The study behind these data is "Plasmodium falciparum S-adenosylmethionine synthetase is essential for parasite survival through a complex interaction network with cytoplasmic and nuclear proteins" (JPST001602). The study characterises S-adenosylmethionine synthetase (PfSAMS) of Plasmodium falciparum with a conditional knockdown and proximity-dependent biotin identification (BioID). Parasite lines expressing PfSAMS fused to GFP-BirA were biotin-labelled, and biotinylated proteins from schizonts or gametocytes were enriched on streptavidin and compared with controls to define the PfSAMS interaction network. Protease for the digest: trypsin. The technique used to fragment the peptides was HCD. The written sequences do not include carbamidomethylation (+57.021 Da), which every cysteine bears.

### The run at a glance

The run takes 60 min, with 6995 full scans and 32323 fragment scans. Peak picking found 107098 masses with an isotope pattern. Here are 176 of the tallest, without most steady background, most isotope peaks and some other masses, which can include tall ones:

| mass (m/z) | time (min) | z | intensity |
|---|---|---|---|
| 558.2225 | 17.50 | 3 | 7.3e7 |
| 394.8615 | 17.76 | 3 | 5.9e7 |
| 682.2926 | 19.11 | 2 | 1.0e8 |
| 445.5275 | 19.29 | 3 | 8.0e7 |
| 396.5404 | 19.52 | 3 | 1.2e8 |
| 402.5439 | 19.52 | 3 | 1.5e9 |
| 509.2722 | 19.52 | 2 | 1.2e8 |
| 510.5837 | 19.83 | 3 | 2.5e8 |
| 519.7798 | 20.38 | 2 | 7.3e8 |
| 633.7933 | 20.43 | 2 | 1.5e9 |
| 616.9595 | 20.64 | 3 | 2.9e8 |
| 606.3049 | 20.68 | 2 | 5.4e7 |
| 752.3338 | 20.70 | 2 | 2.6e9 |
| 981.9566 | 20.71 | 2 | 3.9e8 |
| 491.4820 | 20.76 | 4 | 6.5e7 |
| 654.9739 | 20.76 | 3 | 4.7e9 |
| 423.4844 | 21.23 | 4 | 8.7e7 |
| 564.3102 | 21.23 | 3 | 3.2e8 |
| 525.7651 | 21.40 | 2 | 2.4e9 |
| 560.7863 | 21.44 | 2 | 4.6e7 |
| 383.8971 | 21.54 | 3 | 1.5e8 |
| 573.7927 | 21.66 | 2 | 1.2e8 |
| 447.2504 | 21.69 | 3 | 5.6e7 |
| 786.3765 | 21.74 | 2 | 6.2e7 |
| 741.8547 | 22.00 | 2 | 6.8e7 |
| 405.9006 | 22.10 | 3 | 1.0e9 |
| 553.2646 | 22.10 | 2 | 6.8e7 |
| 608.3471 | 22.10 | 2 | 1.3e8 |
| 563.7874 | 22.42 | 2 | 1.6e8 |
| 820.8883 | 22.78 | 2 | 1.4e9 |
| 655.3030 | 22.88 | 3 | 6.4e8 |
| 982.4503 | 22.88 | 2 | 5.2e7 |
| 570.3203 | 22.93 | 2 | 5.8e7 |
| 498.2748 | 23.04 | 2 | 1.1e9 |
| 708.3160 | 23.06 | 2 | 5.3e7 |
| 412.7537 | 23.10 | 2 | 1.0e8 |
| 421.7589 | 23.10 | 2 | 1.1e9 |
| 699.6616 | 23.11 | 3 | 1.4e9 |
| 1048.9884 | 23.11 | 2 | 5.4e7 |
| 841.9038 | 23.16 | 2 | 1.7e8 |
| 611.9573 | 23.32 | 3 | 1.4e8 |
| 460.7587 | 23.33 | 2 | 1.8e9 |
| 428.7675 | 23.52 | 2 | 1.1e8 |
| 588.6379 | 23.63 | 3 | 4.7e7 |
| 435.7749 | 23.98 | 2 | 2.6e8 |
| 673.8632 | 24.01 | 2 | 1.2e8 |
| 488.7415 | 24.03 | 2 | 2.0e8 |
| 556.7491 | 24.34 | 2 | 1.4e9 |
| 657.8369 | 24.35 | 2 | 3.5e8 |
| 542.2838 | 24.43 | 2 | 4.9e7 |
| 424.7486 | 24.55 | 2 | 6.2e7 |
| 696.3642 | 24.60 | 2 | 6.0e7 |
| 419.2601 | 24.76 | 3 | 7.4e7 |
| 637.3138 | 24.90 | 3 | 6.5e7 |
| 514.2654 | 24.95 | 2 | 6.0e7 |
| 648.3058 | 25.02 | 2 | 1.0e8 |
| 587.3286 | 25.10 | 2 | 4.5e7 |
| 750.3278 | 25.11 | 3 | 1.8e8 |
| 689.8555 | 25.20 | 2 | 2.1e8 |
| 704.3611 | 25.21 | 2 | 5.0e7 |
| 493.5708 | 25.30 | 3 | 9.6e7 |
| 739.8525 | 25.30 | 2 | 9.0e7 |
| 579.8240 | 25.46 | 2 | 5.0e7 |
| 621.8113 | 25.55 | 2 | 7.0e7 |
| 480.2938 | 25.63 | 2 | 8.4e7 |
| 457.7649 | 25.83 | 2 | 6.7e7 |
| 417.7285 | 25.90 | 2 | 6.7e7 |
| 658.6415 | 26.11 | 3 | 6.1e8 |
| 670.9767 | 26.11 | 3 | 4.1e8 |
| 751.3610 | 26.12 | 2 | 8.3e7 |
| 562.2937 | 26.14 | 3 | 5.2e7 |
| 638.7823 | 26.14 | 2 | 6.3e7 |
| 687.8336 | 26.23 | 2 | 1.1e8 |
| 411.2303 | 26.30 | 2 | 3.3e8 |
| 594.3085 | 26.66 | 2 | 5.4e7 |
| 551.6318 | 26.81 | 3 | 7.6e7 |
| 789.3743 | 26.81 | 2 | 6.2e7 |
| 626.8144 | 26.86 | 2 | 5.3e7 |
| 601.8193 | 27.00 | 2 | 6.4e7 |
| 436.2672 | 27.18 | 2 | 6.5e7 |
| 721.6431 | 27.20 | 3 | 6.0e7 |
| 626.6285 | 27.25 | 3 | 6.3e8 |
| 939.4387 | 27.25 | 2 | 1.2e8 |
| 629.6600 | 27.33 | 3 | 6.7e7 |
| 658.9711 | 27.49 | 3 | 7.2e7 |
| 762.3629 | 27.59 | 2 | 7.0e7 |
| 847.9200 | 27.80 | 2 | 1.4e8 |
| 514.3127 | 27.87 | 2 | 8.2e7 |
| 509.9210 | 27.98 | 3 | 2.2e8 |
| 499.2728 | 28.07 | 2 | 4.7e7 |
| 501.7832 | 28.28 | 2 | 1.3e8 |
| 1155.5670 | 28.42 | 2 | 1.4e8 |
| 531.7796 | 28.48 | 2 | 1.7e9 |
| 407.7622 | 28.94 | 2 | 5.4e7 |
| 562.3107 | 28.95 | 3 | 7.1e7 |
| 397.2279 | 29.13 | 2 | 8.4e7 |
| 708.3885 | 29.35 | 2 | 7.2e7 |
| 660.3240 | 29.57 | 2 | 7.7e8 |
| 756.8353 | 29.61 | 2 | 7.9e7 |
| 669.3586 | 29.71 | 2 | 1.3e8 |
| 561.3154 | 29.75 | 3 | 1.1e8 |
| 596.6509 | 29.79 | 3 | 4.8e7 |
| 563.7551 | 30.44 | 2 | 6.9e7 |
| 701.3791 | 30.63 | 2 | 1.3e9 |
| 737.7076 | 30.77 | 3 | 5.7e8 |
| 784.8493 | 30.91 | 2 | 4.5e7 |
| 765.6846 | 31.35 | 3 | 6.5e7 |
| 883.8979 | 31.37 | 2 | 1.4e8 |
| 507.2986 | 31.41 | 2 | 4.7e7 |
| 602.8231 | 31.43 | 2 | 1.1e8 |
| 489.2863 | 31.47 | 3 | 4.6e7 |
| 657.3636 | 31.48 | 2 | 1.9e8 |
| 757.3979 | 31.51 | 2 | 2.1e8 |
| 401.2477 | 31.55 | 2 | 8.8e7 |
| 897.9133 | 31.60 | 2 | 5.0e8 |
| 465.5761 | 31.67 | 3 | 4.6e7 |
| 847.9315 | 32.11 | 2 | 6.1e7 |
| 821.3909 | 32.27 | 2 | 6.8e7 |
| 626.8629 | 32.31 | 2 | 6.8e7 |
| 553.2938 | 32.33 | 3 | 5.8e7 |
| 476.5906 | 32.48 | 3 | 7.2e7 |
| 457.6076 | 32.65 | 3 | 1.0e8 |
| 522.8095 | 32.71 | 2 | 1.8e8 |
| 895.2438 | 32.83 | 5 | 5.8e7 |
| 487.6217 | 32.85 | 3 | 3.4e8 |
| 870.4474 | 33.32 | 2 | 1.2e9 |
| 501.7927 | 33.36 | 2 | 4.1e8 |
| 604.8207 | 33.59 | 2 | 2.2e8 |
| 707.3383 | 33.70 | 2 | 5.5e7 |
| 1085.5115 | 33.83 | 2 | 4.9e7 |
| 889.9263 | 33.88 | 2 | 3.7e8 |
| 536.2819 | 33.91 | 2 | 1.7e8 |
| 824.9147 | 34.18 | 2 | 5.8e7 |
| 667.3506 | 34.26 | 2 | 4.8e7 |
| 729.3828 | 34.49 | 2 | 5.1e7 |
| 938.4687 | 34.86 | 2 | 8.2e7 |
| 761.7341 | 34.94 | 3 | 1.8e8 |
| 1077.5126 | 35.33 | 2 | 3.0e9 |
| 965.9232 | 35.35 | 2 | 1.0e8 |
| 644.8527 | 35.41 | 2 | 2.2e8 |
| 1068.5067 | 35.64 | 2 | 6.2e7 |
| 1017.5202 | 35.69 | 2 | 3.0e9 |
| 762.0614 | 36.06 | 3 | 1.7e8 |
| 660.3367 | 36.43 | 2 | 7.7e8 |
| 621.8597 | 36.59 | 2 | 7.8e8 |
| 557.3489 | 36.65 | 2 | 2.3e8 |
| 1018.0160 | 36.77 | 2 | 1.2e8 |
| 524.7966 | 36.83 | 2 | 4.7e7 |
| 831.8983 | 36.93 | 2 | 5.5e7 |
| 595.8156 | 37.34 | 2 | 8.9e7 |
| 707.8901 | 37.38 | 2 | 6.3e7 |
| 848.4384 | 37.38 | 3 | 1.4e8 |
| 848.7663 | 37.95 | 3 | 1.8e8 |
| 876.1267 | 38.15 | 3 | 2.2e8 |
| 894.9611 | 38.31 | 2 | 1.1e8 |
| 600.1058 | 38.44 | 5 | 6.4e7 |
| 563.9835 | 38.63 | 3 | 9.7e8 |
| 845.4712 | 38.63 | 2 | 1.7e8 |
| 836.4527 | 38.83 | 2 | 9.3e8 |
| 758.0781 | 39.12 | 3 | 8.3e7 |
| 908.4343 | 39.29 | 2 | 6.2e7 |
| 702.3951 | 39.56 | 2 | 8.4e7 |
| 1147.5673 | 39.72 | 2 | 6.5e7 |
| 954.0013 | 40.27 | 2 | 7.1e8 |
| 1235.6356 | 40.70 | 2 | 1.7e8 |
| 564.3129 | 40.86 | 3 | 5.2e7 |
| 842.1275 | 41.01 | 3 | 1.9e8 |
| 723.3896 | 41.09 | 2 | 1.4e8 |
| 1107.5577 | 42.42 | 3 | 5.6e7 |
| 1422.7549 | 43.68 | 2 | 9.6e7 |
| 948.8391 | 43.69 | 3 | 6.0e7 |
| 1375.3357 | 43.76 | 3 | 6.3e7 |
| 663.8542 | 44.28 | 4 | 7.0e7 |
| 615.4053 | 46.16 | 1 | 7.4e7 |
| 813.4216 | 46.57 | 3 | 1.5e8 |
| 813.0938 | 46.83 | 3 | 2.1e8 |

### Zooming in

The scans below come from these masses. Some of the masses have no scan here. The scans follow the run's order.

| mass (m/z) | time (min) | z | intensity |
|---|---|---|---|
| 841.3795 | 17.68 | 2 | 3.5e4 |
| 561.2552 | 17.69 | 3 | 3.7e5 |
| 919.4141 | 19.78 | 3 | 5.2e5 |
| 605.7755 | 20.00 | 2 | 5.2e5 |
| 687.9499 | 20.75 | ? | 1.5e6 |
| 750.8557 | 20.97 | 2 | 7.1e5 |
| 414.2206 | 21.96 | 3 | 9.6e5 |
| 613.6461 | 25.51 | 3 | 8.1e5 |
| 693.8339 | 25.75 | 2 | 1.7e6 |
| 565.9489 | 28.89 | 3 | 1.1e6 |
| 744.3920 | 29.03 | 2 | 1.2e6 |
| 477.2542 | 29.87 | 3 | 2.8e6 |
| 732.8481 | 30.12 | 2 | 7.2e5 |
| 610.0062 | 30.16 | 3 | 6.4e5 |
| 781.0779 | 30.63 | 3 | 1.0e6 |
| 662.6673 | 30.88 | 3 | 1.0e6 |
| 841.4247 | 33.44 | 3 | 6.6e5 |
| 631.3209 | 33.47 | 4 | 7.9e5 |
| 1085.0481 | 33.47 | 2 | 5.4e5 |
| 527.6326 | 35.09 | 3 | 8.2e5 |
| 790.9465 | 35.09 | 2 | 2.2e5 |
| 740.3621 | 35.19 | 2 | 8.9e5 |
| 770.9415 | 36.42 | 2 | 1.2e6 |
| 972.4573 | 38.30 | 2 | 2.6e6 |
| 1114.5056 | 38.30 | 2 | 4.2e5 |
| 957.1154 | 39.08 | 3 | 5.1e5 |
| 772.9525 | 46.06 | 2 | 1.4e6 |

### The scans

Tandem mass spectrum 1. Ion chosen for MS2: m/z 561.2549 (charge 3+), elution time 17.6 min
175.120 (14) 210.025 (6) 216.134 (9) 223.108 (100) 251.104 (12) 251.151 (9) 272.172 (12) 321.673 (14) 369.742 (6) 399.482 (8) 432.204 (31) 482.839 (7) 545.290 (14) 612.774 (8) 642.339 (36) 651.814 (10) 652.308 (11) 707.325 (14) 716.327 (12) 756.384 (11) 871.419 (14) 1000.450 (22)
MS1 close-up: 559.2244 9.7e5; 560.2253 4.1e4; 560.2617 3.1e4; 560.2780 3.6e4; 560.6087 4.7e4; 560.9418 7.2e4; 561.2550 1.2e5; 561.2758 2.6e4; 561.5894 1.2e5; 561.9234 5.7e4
Candidates, best first: {"SYESSKEDNPICPR": 0.99}
Assigned peaks:
mz,ion
175.120,y1
216.134,internal-SK
223.108,a2
251.104,b2
272.172,y2
321.673,y5++
432.204,y3
545.290,y4
642.339,y5
651.814,y11++
707.325,y12-H2O++
716.327,y12++
756.384,y6
871.419,y7
1000.450,y8

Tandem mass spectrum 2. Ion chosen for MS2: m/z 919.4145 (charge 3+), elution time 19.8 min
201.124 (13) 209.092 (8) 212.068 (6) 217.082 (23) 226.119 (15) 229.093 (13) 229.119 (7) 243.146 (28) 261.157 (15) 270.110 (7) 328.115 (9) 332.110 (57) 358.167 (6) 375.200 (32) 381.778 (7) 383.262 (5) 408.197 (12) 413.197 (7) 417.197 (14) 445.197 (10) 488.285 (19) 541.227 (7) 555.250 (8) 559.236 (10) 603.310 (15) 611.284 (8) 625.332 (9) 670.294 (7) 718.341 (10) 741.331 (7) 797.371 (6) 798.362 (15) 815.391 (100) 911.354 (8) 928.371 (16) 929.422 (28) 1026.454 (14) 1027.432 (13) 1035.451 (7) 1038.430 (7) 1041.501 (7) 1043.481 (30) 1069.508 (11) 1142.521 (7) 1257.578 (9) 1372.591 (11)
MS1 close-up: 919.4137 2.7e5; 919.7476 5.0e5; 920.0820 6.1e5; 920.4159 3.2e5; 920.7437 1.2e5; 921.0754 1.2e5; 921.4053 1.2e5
Candidates, best first: {"SEDINKPGDINNSDDVNNPDDINNK": 0.99}
Assigned peaks:
mz,ion
201.124,internal-DI-CO
217.082,b2
229.093,internal-NN
229.119,internal-DI
243.146,y2-H2O
261.157,y2
270.110,internal-PGD
328.115,internal-PDD
332.110,b3
358.167,y3-NH3
375.200,y3
408.197,y7++
417.197,a4
445.197,b4
488.285,y4
541.227,b5-H2O
559.236,b5
603.310,y5
670.294,b6-NH3
718.341,y6
741.331,b14-H2O++
797.371,y7-H2O
798.362,y7-NH3
815.391,y7
929.422,y8
1026.454,y9-NH3
1035.451,y19++
1043.481,y9
1069.508,b10
1142.521,y10
1257.578,y11
1372.591,y12

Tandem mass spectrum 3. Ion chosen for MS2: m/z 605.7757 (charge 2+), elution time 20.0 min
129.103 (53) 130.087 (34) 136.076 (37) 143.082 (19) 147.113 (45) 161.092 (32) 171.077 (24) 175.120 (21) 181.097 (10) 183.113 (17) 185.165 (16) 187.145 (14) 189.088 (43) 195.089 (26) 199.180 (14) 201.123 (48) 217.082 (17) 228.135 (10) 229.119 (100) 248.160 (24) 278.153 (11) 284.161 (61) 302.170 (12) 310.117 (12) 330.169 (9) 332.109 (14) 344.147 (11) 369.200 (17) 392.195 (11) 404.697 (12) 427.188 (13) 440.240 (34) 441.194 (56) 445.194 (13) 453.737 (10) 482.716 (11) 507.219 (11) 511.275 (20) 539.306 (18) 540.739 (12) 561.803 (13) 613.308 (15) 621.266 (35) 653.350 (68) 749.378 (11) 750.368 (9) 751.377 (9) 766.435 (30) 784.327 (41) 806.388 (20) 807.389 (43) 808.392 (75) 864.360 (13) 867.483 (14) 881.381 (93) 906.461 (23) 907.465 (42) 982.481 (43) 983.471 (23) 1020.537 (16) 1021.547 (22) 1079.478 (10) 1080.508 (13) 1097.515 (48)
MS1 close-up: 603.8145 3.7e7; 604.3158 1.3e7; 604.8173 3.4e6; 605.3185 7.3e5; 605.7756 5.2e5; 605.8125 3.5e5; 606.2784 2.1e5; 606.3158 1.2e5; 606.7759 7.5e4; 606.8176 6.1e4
Candidates, best first: {"IDTPYNDNMK": 0.99}
Assigned peaks:
mz,ion
129.103,y1-H2O
130.087,y1-NH3
136.076,immonium Y
147.113,y1
201.123,a2
229.119,b2
278.153,y2
302.170,a3
330.169,b3
392.195,y3
441.194,y7++
482.716,y8-H2O++
507.219,y4
621.266,y5
784.327,y6
864.360,y7-NH3
881.381,y7
Probably co-isolated: IDDTLNVAGHR [z=2] - y1 175.120, b3 344.147, y3 369.200, b4 445.194, y5 539.306, y6 653.350, y7 766.435, y8 867.483

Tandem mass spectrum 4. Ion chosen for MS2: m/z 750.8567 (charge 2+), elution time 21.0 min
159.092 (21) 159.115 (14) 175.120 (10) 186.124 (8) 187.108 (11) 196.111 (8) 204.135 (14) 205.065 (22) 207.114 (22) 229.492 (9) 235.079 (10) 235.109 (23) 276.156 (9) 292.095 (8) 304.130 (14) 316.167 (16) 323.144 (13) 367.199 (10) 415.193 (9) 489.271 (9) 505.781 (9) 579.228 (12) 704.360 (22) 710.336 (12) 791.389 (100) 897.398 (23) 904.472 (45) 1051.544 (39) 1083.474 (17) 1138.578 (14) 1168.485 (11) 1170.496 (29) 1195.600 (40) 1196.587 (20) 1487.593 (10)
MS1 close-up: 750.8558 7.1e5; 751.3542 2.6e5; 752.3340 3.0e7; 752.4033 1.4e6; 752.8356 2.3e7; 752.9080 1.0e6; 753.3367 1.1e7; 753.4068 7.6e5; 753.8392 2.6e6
Candidates, best first: {"ASM(+15.99)GSFISSQNVEK": 0.99}
Assigned peaks:
mz,ion
205.065,internal-M(+15.99)G
207.114,internal-SF-CO
235.109,internal-SF
276.156,y2
292.095,internal-SM(+15.99)G
489.271,y4
579.228,b6-H2O
704.360,y6
791.389,y7
904.472,y8
1051.544,y9
1138.578,y10
1195.600,y11

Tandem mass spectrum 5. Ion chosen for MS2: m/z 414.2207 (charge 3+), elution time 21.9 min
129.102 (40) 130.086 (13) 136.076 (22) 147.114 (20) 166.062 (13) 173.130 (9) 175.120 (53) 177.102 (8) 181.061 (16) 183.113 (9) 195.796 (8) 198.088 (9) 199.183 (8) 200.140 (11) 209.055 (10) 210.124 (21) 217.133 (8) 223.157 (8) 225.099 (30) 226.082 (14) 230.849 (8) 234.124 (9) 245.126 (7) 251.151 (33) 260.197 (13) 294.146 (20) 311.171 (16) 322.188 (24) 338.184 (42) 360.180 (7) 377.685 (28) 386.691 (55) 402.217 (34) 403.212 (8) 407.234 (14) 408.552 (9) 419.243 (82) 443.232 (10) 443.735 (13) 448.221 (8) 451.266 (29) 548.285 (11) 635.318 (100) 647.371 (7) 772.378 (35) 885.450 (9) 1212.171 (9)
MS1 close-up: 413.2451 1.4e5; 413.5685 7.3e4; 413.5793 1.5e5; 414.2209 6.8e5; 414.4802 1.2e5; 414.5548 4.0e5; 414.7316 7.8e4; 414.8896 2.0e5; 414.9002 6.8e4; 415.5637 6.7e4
Candidates, best first: {"QNIIHSEPFR": 0.99}
Assigned peaks:
mz,ion
175.120,y1
210.124,y3++
223.157,internal-IH-CO
225.099,b2-H2O
226.082,b2-NH3
251.151,internal-IH
322.188,y2
338.184,b3-H2O
377.685,y6-H2O++
386.691,y6++
402.217,y3-NH3
419.243,y3
443.232,y7++
451.266,b4-H2O
548.285,y4
635.318,y5
772.378,y6
885.450,y7

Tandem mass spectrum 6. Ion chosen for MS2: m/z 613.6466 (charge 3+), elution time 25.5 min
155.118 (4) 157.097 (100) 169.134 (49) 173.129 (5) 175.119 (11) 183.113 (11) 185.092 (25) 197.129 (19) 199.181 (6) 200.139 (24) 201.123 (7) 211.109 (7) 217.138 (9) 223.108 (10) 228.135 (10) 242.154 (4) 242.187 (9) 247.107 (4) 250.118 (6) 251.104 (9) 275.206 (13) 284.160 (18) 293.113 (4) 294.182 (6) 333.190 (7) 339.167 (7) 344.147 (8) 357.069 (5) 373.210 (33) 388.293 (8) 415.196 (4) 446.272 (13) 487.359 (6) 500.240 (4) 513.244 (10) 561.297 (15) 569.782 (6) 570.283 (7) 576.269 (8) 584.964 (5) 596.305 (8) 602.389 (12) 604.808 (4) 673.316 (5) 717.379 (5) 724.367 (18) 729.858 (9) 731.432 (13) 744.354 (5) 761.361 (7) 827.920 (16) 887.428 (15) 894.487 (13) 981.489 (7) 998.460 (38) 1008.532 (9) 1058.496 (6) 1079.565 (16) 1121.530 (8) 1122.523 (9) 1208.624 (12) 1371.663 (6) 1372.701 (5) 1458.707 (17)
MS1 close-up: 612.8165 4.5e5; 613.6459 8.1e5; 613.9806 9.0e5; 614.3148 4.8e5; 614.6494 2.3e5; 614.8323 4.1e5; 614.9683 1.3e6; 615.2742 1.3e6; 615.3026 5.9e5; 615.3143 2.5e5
Candidates, best first: {"SPPVSYEANYEDVIKK": 0.99}
Assigned peaks:
mz,ion
157.097,a2
185.092,b2
275.206,y2
284.160,internal-PVS
294.182,internal-PPV
344.147,internal-EDV
388.293,y3
487.359,y4
576.269,internal-PVSYE
596.305,y10-NH3++
602.389,y5
604.808,y10++
673.316,internal-PPVSYE
729.858,y12++
731.432,y6
827.920,y14++
894.487,y7
1008.532,y8
1079.565,y9
1208.624,y10
1371.663,y11
1458.707,y12

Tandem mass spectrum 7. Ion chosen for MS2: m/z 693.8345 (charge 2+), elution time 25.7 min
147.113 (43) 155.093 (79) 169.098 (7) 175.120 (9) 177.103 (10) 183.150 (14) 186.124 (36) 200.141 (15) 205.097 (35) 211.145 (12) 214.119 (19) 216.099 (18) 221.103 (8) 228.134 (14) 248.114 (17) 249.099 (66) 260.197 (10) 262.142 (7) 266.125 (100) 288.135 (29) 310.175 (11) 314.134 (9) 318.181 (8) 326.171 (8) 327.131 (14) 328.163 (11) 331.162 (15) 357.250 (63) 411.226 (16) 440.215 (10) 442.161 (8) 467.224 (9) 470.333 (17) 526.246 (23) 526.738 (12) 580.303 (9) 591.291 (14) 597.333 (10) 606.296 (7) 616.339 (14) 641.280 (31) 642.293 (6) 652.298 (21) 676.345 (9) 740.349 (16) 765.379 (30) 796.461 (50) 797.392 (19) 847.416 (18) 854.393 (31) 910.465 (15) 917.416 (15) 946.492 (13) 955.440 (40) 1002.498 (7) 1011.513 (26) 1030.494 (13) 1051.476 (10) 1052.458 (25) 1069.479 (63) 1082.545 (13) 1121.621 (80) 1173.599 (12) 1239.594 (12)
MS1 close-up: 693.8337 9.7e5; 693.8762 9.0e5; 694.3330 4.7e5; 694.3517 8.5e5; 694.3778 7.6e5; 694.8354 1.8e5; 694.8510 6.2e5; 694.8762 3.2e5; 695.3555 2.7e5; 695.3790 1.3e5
Candidates, best first: {"FGINTNVDDTYK": 0.99}
Assigned peaks:
mz,ion
147.113,y1
177.103,a2
205.097,b2
310.175,y2
318.181,b3
411.226,y3
526.246,y4
526.738,y9-NH3++
641.280,y5
740.349,y6
854.393,y7
955.440,y8
1051.476,y9-H2O
1052.458,y9-NH3
1069.479,y9
1239.594,y11
Probably co-isolated: HQPIDPNDIPLK [z=2] - y2 260.197, b2 266.125, y3 357.250, y4 470.333, b5 591.291, y7 796.461, b8 917.416, b9 1030.494, y10 1121.621

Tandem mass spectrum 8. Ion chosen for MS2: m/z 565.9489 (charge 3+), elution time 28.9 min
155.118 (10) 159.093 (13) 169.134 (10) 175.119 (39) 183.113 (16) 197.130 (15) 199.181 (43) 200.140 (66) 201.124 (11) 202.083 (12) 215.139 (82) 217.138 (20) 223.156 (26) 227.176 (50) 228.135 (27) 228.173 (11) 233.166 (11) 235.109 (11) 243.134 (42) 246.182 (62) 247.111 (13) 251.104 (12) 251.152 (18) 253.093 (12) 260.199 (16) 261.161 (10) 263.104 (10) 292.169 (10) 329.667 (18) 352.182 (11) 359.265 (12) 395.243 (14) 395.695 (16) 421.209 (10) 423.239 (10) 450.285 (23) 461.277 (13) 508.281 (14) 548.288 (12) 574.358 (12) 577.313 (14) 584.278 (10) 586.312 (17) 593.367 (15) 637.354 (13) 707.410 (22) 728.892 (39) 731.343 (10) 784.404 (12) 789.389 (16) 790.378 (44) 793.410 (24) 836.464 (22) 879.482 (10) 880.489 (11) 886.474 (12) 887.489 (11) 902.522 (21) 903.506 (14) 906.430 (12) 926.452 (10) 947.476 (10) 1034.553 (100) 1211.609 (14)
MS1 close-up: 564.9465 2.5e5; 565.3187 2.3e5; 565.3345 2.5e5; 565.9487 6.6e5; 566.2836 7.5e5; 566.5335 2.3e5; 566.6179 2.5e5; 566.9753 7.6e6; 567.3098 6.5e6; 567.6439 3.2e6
Candidates, best first: {"YKEYFEENSFIVK": 0.90}
Assigned peaks:
mz,ion
228.173,y2-H2O
246.182,y2
292.169,b2
359.265,y3
421.209,b3
584.278,b4
593.367,y5
707.410,y6
731.343,b5
947.476,y8-H2O

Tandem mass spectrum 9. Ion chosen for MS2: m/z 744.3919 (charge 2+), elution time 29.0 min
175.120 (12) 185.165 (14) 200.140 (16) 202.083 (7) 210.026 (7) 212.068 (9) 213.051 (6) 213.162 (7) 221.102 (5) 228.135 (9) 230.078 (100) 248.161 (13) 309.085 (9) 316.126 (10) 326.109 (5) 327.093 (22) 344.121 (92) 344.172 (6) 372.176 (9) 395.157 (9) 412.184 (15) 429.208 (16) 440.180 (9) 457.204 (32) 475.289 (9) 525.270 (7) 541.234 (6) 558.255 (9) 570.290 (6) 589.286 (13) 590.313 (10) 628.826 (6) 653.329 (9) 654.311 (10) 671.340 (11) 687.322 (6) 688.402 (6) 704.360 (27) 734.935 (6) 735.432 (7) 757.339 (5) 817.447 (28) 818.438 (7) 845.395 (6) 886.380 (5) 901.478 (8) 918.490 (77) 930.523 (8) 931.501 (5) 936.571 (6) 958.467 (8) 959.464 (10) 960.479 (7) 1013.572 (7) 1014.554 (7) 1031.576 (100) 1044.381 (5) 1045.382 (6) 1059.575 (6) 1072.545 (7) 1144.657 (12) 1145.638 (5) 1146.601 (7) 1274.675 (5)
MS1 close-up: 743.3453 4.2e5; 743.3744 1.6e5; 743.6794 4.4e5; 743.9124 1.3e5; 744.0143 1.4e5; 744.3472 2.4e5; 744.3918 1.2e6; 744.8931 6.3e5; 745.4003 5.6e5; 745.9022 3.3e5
Candidates, best first: {"DNNIITLNDNITK": 0.99}
Assigned peaks:
mz,ion
200.140,internal-NI-CO
202.083,a2
212.068,b2-H2O
213.051,b2-NH3
228.135,internal-NI
230.078,b2
248.161,y2
316.126,a3
326.109,b3-H2O
327.093,b3-NH3
344.121,b3
344.172,y6-NH3++
429.208,a4
440.180,b4-NH3
457.204,b4
475.289,y4
570.290,b5
590.313,y5
653.329,b6-H2O
654.311,b6-NH3
671.340,b6
704.360,y6
817.447,y7
918.490,y8
1013.572,y9-H2O
1014.554,y9-NH3
1031.576,y9
1144.657,y10

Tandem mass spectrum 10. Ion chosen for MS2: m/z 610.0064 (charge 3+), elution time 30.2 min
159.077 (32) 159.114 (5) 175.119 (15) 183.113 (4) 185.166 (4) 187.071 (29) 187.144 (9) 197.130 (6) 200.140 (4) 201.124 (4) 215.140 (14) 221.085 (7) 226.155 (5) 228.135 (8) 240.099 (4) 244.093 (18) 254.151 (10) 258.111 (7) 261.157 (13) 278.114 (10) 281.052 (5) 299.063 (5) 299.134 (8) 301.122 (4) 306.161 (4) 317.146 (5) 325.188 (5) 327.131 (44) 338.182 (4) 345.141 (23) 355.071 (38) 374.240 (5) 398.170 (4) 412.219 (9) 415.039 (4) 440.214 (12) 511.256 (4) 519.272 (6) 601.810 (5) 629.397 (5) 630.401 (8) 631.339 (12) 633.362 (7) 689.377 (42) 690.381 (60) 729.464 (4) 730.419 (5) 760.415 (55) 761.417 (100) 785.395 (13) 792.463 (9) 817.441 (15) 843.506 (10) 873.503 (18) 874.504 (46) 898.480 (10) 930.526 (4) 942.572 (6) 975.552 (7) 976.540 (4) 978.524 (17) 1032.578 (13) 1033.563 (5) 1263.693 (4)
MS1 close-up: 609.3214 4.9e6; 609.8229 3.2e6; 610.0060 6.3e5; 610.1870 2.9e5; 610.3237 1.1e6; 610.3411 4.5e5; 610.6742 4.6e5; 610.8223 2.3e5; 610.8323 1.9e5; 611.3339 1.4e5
Candidates, best first: {"INTVHYGILSVEQINK": 0.90}
Assigned peaks:
mz,ion
200.140,a2
228.135,b2
261.157,y2
374.240,y3
631.339,y5
785.395,b7
817.441,y7
898.480,b8
930.526,y8
1263.693,y11

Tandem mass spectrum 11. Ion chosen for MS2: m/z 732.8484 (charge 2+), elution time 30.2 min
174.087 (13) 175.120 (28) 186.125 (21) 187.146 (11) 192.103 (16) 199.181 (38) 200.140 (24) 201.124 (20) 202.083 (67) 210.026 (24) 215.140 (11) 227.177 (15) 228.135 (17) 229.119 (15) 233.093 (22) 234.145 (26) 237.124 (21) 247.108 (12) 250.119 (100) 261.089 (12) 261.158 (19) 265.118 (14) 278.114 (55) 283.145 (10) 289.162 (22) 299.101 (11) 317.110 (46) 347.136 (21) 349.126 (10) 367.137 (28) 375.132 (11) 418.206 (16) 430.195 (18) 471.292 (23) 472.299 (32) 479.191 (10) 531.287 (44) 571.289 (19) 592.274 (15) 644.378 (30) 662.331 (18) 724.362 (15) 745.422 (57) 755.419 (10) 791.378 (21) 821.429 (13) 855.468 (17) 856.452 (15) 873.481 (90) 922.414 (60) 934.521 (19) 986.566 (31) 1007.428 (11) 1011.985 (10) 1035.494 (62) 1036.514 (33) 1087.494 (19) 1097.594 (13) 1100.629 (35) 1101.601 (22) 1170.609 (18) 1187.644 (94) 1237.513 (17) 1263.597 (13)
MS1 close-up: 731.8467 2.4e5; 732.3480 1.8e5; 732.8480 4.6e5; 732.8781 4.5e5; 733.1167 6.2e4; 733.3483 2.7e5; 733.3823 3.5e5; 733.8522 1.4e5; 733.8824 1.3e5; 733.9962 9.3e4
Candidates, best first: {"NSDIIMENEMLR": 0.99}
Assigned peaks:
mz,ion
174.087,a2
175.120,y1
202.083,b2
299.101,b3-H2O
317.110,b3
375.132,internal-MEN
430.195,b4
662.331,y5
791.378,y6
922.414,y7
1035.494,y8

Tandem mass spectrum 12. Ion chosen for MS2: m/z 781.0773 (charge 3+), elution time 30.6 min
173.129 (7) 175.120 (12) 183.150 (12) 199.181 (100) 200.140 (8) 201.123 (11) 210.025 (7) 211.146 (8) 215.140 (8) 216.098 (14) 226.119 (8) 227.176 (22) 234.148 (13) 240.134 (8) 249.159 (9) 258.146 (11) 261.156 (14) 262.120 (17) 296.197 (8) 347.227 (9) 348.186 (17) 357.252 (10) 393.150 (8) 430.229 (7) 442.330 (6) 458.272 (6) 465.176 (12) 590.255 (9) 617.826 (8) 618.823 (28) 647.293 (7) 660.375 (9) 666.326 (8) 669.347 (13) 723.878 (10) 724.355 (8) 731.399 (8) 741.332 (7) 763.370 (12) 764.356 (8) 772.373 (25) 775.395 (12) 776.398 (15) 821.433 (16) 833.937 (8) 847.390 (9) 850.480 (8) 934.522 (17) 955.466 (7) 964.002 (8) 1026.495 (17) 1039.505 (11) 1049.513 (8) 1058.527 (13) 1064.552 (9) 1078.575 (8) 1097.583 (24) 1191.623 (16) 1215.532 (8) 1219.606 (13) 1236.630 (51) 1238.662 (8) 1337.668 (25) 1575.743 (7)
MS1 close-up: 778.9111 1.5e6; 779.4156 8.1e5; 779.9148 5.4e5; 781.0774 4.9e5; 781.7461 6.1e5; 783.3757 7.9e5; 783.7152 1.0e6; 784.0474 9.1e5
Candidates, best first: {"LISTNFNTLTPINHDQALSNK": 0.99}
Assigned peaks:
mz,ion
173.129,internal-IS-CO
183.150,internal-PI-CO
199.181,a2
201.123,internal-IS
211.146,internal-PI
215.140,internal-TL
216.098,internal-TN
227.176,b2
258.146,y5-NH3++
261.156,y2
262.120,internal-NF
296.197,b3-H2O
348.186,y3
430.229,internal-NTLT
618.823,y11++
660.375,y6
669.347,y12++
775.395,y7
776.398,y14++
955.466,y17-NH3++
964.002,y17++
1026.495,y9
1049.513,y19-NH3++
1219.606,y11-NH3
1236.630,y11
1337.668,y12

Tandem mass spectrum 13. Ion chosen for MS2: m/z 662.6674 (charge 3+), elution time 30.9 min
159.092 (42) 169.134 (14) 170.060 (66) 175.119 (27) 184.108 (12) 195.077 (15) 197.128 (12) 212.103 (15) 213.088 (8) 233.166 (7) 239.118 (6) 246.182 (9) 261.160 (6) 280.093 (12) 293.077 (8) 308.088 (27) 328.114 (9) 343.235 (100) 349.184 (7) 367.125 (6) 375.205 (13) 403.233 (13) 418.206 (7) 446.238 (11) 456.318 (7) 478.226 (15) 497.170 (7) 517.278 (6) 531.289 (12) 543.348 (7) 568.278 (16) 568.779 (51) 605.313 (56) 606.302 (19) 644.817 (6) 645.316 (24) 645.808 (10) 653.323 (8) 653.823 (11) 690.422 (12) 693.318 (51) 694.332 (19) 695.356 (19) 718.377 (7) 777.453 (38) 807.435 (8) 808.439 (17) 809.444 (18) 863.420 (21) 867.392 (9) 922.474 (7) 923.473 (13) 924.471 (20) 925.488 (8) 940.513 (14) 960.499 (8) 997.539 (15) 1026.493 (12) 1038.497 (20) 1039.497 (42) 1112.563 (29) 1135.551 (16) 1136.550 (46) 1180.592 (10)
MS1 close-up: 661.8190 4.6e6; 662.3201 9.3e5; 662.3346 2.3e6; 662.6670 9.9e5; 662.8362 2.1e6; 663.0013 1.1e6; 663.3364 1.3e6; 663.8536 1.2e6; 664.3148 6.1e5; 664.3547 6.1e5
Candidates, best first: {"IKFEEALEYGISQESSR": 0.90}
Assigned peaks:
mz,ion
175.119,y1
349.184,y3
478.226,y4
693.318,y6
718.377,b6
863.420,y8
960.499,b8
1026.493,y9
1180.592,b10
Probably co-isolated: NPNGYSFSIPVK [z=2] - b2 212.103, y2 246.182, y3 343.235, y4 456.318, y5 543.348, y6 690.422, y7 777.453, y8 940.513, y9 997.539

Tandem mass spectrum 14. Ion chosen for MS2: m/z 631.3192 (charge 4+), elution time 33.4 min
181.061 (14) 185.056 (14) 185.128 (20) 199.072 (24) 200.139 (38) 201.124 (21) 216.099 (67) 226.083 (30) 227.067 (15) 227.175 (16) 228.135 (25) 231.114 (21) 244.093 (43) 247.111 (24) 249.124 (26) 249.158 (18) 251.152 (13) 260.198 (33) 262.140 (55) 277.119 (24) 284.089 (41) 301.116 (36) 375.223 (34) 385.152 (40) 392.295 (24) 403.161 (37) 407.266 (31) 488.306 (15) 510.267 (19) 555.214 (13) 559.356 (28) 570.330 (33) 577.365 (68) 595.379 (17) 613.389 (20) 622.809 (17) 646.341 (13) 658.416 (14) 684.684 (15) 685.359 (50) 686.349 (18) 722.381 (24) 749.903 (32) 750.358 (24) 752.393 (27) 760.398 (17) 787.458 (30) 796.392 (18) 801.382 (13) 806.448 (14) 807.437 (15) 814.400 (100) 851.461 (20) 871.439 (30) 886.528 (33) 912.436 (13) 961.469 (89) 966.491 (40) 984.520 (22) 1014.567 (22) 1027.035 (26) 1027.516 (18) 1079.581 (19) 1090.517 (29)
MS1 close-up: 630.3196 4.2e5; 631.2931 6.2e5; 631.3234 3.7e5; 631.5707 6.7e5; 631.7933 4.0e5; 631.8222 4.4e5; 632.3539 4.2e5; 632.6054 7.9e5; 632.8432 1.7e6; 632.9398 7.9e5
Candidates, best first: {"NENLDSTHLAEFHQVEGLIIDK": 0.99}
Assigned peaks:
mz,ion
216.099,a2
226.083,b2-H2O
227.067,b2-NH3
244.093,b2
262.140,y2
375.223,y3
488.306,y4
646.341,y17+++
658.416,y6
684.684,y18+++
722.381,y19+++
749.903,y13++
760.398,y20+++
787.458,y7
806.448,y14++
886.528,y8
1014.567,y9
Probably co-isolated: GNEFEDYFLK [z=2] - y2 260.198, b3 301.116, y3 407.266, y4 570.330, y5 685.359, y6 814.400, y7 961.469, y8 1090.517

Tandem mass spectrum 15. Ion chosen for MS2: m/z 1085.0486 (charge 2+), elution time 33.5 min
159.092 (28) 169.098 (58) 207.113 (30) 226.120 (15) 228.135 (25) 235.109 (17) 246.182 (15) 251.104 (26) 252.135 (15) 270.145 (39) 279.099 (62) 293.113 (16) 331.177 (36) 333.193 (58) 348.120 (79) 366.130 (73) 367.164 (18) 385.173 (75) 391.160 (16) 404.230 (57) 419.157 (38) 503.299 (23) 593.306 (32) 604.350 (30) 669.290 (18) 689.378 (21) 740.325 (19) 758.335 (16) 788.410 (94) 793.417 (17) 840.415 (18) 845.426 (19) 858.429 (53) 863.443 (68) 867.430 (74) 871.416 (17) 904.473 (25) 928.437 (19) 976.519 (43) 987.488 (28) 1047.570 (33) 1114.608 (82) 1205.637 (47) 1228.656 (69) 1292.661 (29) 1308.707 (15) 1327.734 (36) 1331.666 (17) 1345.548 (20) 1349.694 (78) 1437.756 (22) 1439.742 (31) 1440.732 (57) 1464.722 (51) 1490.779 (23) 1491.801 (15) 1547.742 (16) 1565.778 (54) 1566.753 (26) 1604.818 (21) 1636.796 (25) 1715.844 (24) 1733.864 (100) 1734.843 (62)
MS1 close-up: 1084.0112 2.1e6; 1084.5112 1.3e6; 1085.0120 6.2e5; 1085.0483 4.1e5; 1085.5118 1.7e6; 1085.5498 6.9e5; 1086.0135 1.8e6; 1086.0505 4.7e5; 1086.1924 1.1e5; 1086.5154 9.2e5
Candidates, best first: {"YSSNLNYVNPLSQSINEVK": 0.90}
Assigned peaks:
mz,ion
246.182,y2
251.104,b2
689.378,y6
904.473,y8
1114.608,y10
1228.656,y11
1327.734,y12
1490.779,y13
1604.818,y14

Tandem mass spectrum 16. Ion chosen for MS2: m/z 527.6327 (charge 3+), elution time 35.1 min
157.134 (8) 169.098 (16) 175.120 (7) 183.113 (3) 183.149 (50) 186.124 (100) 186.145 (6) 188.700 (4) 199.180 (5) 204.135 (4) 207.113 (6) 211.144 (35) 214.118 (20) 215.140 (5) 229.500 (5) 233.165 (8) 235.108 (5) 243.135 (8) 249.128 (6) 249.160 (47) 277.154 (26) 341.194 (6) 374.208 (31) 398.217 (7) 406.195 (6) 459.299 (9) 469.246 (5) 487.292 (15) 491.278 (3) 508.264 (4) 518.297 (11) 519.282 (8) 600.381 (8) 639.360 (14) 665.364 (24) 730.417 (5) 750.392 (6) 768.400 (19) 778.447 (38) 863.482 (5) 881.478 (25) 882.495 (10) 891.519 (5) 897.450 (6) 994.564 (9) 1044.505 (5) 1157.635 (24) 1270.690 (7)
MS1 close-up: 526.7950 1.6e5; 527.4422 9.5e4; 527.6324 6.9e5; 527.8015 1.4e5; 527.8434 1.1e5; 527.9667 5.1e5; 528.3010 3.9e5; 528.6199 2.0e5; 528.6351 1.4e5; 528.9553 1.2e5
Candidates, best first: {"NVPIYILEIGAGHGK": 0.99}
Assigned peaks:
mz,ion
186.124,a2
204.135,y2
214.118,b2
341.194,y3
374.208,internal-PIY
398.217,y4
469.246,y5
487.292,internal-PIYI
519.282,internal-YILE
600.381,internal-PIYIL
639.360,y7
750.392,y8-H2O
768.400,y8
863.482,y9-H2O
881.478,y9
994.564,y10
1157.635,y11

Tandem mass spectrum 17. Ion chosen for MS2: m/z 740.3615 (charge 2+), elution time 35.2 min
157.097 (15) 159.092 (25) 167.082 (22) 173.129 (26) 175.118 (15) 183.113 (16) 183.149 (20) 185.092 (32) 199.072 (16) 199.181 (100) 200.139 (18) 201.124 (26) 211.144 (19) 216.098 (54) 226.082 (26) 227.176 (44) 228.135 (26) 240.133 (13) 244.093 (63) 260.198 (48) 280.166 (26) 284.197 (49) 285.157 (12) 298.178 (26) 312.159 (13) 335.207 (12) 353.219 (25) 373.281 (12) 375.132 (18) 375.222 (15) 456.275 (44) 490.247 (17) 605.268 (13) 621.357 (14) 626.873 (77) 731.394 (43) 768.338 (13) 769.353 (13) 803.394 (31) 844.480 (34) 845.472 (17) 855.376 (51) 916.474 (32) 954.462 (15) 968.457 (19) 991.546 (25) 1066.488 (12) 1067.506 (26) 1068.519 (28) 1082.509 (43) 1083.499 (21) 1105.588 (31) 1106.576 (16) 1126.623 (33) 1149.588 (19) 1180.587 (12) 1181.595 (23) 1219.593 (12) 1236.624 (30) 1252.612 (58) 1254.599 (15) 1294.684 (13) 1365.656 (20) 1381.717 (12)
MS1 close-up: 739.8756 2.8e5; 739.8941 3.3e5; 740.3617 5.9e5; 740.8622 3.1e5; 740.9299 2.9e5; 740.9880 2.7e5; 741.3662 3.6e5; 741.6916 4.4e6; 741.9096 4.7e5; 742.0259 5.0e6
Candidates, best first: {"NEMNFLNDEILK": 0.99}
Assigned peaks:
mz,ion
216.098,a2
226.082,b2-H2O
244.093,b2
260.198,y2
373.281,y3
375.132,b3
731.394,y6
844.480,y7
991.546,y8
1105.588,y9
1219.593,y10-NH3
1236.624,y10
1365.656,y11

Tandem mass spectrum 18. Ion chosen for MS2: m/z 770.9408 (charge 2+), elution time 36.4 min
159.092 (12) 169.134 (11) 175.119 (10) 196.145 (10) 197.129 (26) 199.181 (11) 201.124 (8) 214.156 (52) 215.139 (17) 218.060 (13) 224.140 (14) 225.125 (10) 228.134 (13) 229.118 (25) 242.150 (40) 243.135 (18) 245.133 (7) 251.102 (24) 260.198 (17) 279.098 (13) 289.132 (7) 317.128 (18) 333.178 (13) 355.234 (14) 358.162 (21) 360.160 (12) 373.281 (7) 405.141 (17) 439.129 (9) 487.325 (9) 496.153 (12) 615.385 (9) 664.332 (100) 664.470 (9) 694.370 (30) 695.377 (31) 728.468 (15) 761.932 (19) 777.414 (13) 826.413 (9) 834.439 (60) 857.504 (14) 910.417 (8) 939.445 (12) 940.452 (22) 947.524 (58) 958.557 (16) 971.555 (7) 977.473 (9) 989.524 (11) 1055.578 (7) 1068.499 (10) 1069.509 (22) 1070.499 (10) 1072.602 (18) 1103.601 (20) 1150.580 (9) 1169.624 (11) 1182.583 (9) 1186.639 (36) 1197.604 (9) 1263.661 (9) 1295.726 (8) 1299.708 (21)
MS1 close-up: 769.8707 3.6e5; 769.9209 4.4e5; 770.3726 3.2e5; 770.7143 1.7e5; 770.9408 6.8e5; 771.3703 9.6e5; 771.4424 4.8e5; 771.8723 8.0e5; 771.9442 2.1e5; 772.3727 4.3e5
Candidates, best first: {"QLINNTELQNLLK": 0.99}
Assigned peaks:
mz,ion
214.156,a2
224.140,b2-H2O
225.125,b2-NH3
242.150,b2
260.198,y2
355.234,b3
373.281,y3
487.325,y4
615.385,y5
728.468,y6
761.932,parent-H2O++
857.504,y7
958.557,y8
1055.578,y9-NH3
1072.602,y9
1150.580,b10-H2O
1169.624,y10-NH3
1186.639,y10
1263.661,b11-H2O
Probably co-isolated: DYCGVLGLPSFGEK [z=2] - b2 279.098, y3 333.178, b3 439.129, b4 496.153, y6 664.332, y7 777.414, y8 834.439, y9 947.524

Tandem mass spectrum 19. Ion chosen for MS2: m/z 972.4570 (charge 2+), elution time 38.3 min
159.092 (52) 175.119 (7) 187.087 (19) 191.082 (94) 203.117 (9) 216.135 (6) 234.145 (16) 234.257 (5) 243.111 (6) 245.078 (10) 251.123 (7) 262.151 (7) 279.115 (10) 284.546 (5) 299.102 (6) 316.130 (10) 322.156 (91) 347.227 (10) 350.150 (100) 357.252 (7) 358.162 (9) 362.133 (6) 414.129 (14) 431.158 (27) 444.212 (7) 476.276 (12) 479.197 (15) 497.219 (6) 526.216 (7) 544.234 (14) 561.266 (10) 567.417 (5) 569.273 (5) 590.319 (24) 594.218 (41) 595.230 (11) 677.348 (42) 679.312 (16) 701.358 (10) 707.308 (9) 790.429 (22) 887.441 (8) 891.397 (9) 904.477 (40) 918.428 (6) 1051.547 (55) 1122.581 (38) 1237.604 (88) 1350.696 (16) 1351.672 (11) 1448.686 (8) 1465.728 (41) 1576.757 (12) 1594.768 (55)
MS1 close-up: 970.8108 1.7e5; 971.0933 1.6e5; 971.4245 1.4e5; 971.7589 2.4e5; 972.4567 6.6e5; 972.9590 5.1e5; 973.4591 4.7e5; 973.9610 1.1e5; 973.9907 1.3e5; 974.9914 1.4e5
Candidates, best first: {"YWEDIDAFNLSNELSK": 0.99}
Assigned peaks:
mz,ion
159.092,immonium W
216.135,y2-H2O
234.145,y2
245.078,internal-ED
316.130,internal-WE
322.156,a2
347.227,y3
350.150,b2
358.162,internal-EDI
431.158,internal-WED
444.212,internal-LSNE
476.276,y4
479.197,b3
590.319,y5
594.218,b4
677.348,y6
679.312,a5
707.308,b5
790.429,y7
887.441,y8-NH3
904.477,y8
1051.547,y9
1122.581,y10
1237.604,y11
1350.696,y12
1448.686,y13-NH3
1465.728,y13
1576.757,y14-H2O
1594.768,y14

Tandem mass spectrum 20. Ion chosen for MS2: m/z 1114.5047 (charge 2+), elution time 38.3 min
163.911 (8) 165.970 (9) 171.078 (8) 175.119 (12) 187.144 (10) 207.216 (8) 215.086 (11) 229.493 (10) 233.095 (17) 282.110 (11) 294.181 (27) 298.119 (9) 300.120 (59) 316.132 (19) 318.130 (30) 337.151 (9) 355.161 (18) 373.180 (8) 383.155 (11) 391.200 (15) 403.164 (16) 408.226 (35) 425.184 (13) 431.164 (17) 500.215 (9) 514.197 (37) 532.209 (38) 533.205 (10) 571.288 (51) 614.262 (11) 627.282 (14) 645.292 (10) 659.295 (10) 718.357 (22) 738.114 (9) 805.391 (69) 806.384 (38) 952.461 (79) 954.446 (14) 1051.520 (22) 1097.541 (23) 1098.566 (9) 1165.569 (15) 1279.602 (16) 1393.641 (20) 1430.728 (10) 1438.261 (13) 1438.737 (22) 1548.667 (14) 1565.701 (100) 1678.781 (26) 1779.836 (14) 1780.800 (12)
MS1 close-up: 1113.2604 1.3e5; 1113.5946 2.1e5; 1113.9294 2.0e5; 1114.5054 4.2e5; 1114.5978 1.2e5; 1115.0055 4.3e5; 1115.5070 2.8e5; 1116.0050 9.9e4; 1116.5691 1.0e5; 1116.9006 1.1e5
Candidates, best first: {"ESTMTIGDNNNVFSFYNFK": 0.99}
Assigned peaks:
mz,ion
215.086,internal-TM-H2O
233.095,internal-TM
294.181,y2
300.120,b3-H2O
318.130,b3
391.200,y3-NH3
408.226,y3
425.184,internal-FYN
431.164,b4-H2O
532.209,b5-H2O
571.288,y4
645.292,b6-H2O
718.357,y5
805.391,y6
952.461,y7
1051.520,y8
1165.569,y9
1279.602,y10
1393.641,y11
1548.667,y13-NH3
1565.701,y13
1678.781,y14
1779.836,y15

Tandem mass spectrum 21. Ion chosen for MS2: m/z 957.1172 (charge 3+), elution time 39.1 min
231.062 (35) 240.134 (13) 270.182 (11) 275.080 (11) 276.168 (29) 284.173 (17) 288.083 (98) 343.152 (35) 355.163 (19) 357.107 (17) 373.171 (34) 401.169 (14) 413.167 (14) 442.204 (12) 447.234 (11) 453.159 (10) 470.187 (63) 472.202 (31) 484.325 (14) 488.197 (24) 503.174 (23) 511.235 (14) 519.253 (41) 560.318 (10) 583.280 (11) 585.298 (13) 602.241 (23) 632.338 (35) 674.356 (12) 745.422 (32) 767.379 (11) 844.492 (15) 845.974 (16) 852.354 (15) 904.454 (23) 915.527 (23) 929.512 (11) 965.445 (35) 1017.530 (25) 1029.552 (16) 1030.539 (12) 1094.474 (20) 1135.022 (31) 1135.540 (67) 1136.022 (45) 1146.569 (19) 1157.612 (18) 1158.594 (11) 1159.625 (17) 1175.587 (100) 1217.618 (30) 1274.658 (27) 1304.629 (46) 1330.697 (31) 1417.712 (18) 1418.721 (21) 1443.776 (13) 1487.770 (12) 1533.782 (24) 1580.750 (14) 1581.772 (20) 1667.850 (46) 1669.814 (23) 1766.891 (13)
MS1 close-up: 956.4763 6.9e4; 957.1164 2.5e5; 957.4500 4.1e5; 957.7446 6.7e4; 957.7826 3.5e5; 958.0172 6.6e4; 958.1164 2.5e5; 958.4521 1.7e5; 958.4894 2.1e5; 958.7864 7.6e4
Candidates, best first: {"DDGISIPMNCVSYLEPISCSALYHK": 0.99}
Assigned peaks:
mz,ion
231.062,b2
284.173,y2
288.083,b3
373.171,a4
401.169,b4
447.234,y3
470.187,b5-H2O
488.197,b5
503.174,internal-PMNC
560.318,y4
583.280,b6-H2O
602.241,internal-PMNCV
965.445,y8
1135.022,y19++
1175.587,y10
1304.629,y11
1417.712,y12
1418.721,y12 isotope
1580.750,y13
1766.891,y15

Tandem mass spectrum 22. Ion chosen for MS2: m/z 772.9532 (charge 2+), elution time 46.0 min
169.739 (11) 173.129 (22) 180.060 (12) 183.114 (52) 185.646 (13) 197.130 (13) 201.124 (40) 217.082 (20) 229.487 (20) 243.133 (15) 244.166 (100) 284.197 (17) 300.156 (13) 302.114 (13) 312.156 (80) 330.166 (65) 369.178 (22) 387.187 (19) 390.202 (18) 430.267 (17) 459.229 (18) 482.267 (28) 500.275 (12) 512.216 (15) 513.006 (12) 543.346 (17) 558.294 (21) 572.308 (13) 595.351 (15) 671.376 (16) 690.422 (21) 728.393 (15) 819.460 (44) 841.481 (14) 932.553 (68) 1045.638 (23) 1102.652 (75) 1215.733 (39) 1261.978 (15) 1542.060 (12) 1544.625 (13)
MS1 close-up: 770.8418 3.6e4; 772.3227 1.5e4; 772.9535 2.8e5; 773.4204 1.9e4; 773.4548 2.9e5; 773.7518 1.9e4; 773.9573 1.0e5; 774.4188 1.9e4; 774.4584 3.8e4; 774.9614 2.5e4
Candidates, best first: {"LSELGIIEFLSVPK": 0.99}
Assigned peaks:
mz,ion
173.129,a2
183.114,b2-H2O
197.130,internal-VP
201.124,b2
217.082,internal-SE
243.133,internal-EL
244.166,y2
284.197,internal-LGI
300.156,internal-ELG
312.156,b3-H2O
330.166,b3
387.187,internal-SELG
390.202,internal-IEF
430.267,y4
482.267,b5-H2O
500.275,b5
543.346,y5
595.351,b6-H2O
690.422,y6
819.460,y7
932.553,y8
1045.638,y9
1102.652,y10
1215.733,y11

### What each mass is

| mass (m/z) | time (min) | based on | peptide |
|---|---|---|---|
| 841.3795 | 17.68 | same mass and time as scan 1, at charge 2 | SYESSKEDNPICPR |
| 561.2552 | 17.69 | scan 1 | SYESSKEDNPICPR |
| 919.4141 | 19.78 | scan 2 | SEDINKPGDINNSDDVNNPDDINNK |
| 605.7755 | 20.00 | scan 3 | IDTPYNDNMK |
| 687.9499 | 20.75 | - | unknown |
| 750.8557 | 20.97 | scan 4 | ASM(+15.99)GSFISSQNVEK |
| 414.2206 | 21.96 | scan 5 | QNIIHSEPFR |
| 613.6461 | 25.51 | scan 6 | SPPVSYEANYEDVIKK |
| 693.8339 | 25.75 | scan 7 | FGINTNVDDTYK |
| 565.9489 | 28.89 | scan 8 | YKEYFEENSFIVK |
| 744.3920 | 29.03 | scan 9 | DNNIITLNDNITK |
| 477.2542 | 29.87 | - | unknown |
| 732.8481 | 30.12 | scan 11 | NSDIIMENEMLR |
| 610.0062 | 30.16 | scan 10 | INTVHYGILSVEQINK |
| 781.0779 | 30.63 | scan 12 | LISTNFNTLTPINHDQALSNK |
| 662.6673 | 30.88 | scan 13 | IKFEEALEYGISQESSR |
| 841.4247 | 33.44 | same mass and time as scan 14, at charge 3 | NENLDSTHLAEFHQVEGLIIDK |
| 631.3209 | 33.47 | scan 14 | NENLDSTHLAEFHQVEGLIIDK |
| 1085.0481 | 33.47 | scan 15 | YSSNLNYVNPLSQSINEVK |
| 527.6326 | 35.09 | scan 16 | NVPIYILEIGAGHGK |
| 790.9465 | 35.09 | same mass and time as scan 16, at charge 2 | NVPIYILEIGAGHGK |
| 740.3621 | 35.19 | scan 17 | NEMNFLNDEILK |
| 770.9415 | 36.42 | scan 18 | QLINNTELQNLLK |
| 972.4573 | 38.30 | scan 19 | YWEDIDAFNLSNELSK |
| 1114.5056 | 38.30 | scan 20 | ESTMTIGDNNNVFSFYNFK |
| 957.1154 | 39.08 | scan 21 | DDGISIPMNCVSYLEPISCSALYHK |
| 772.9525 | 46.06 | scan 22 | LSELGIIEFLSVPK |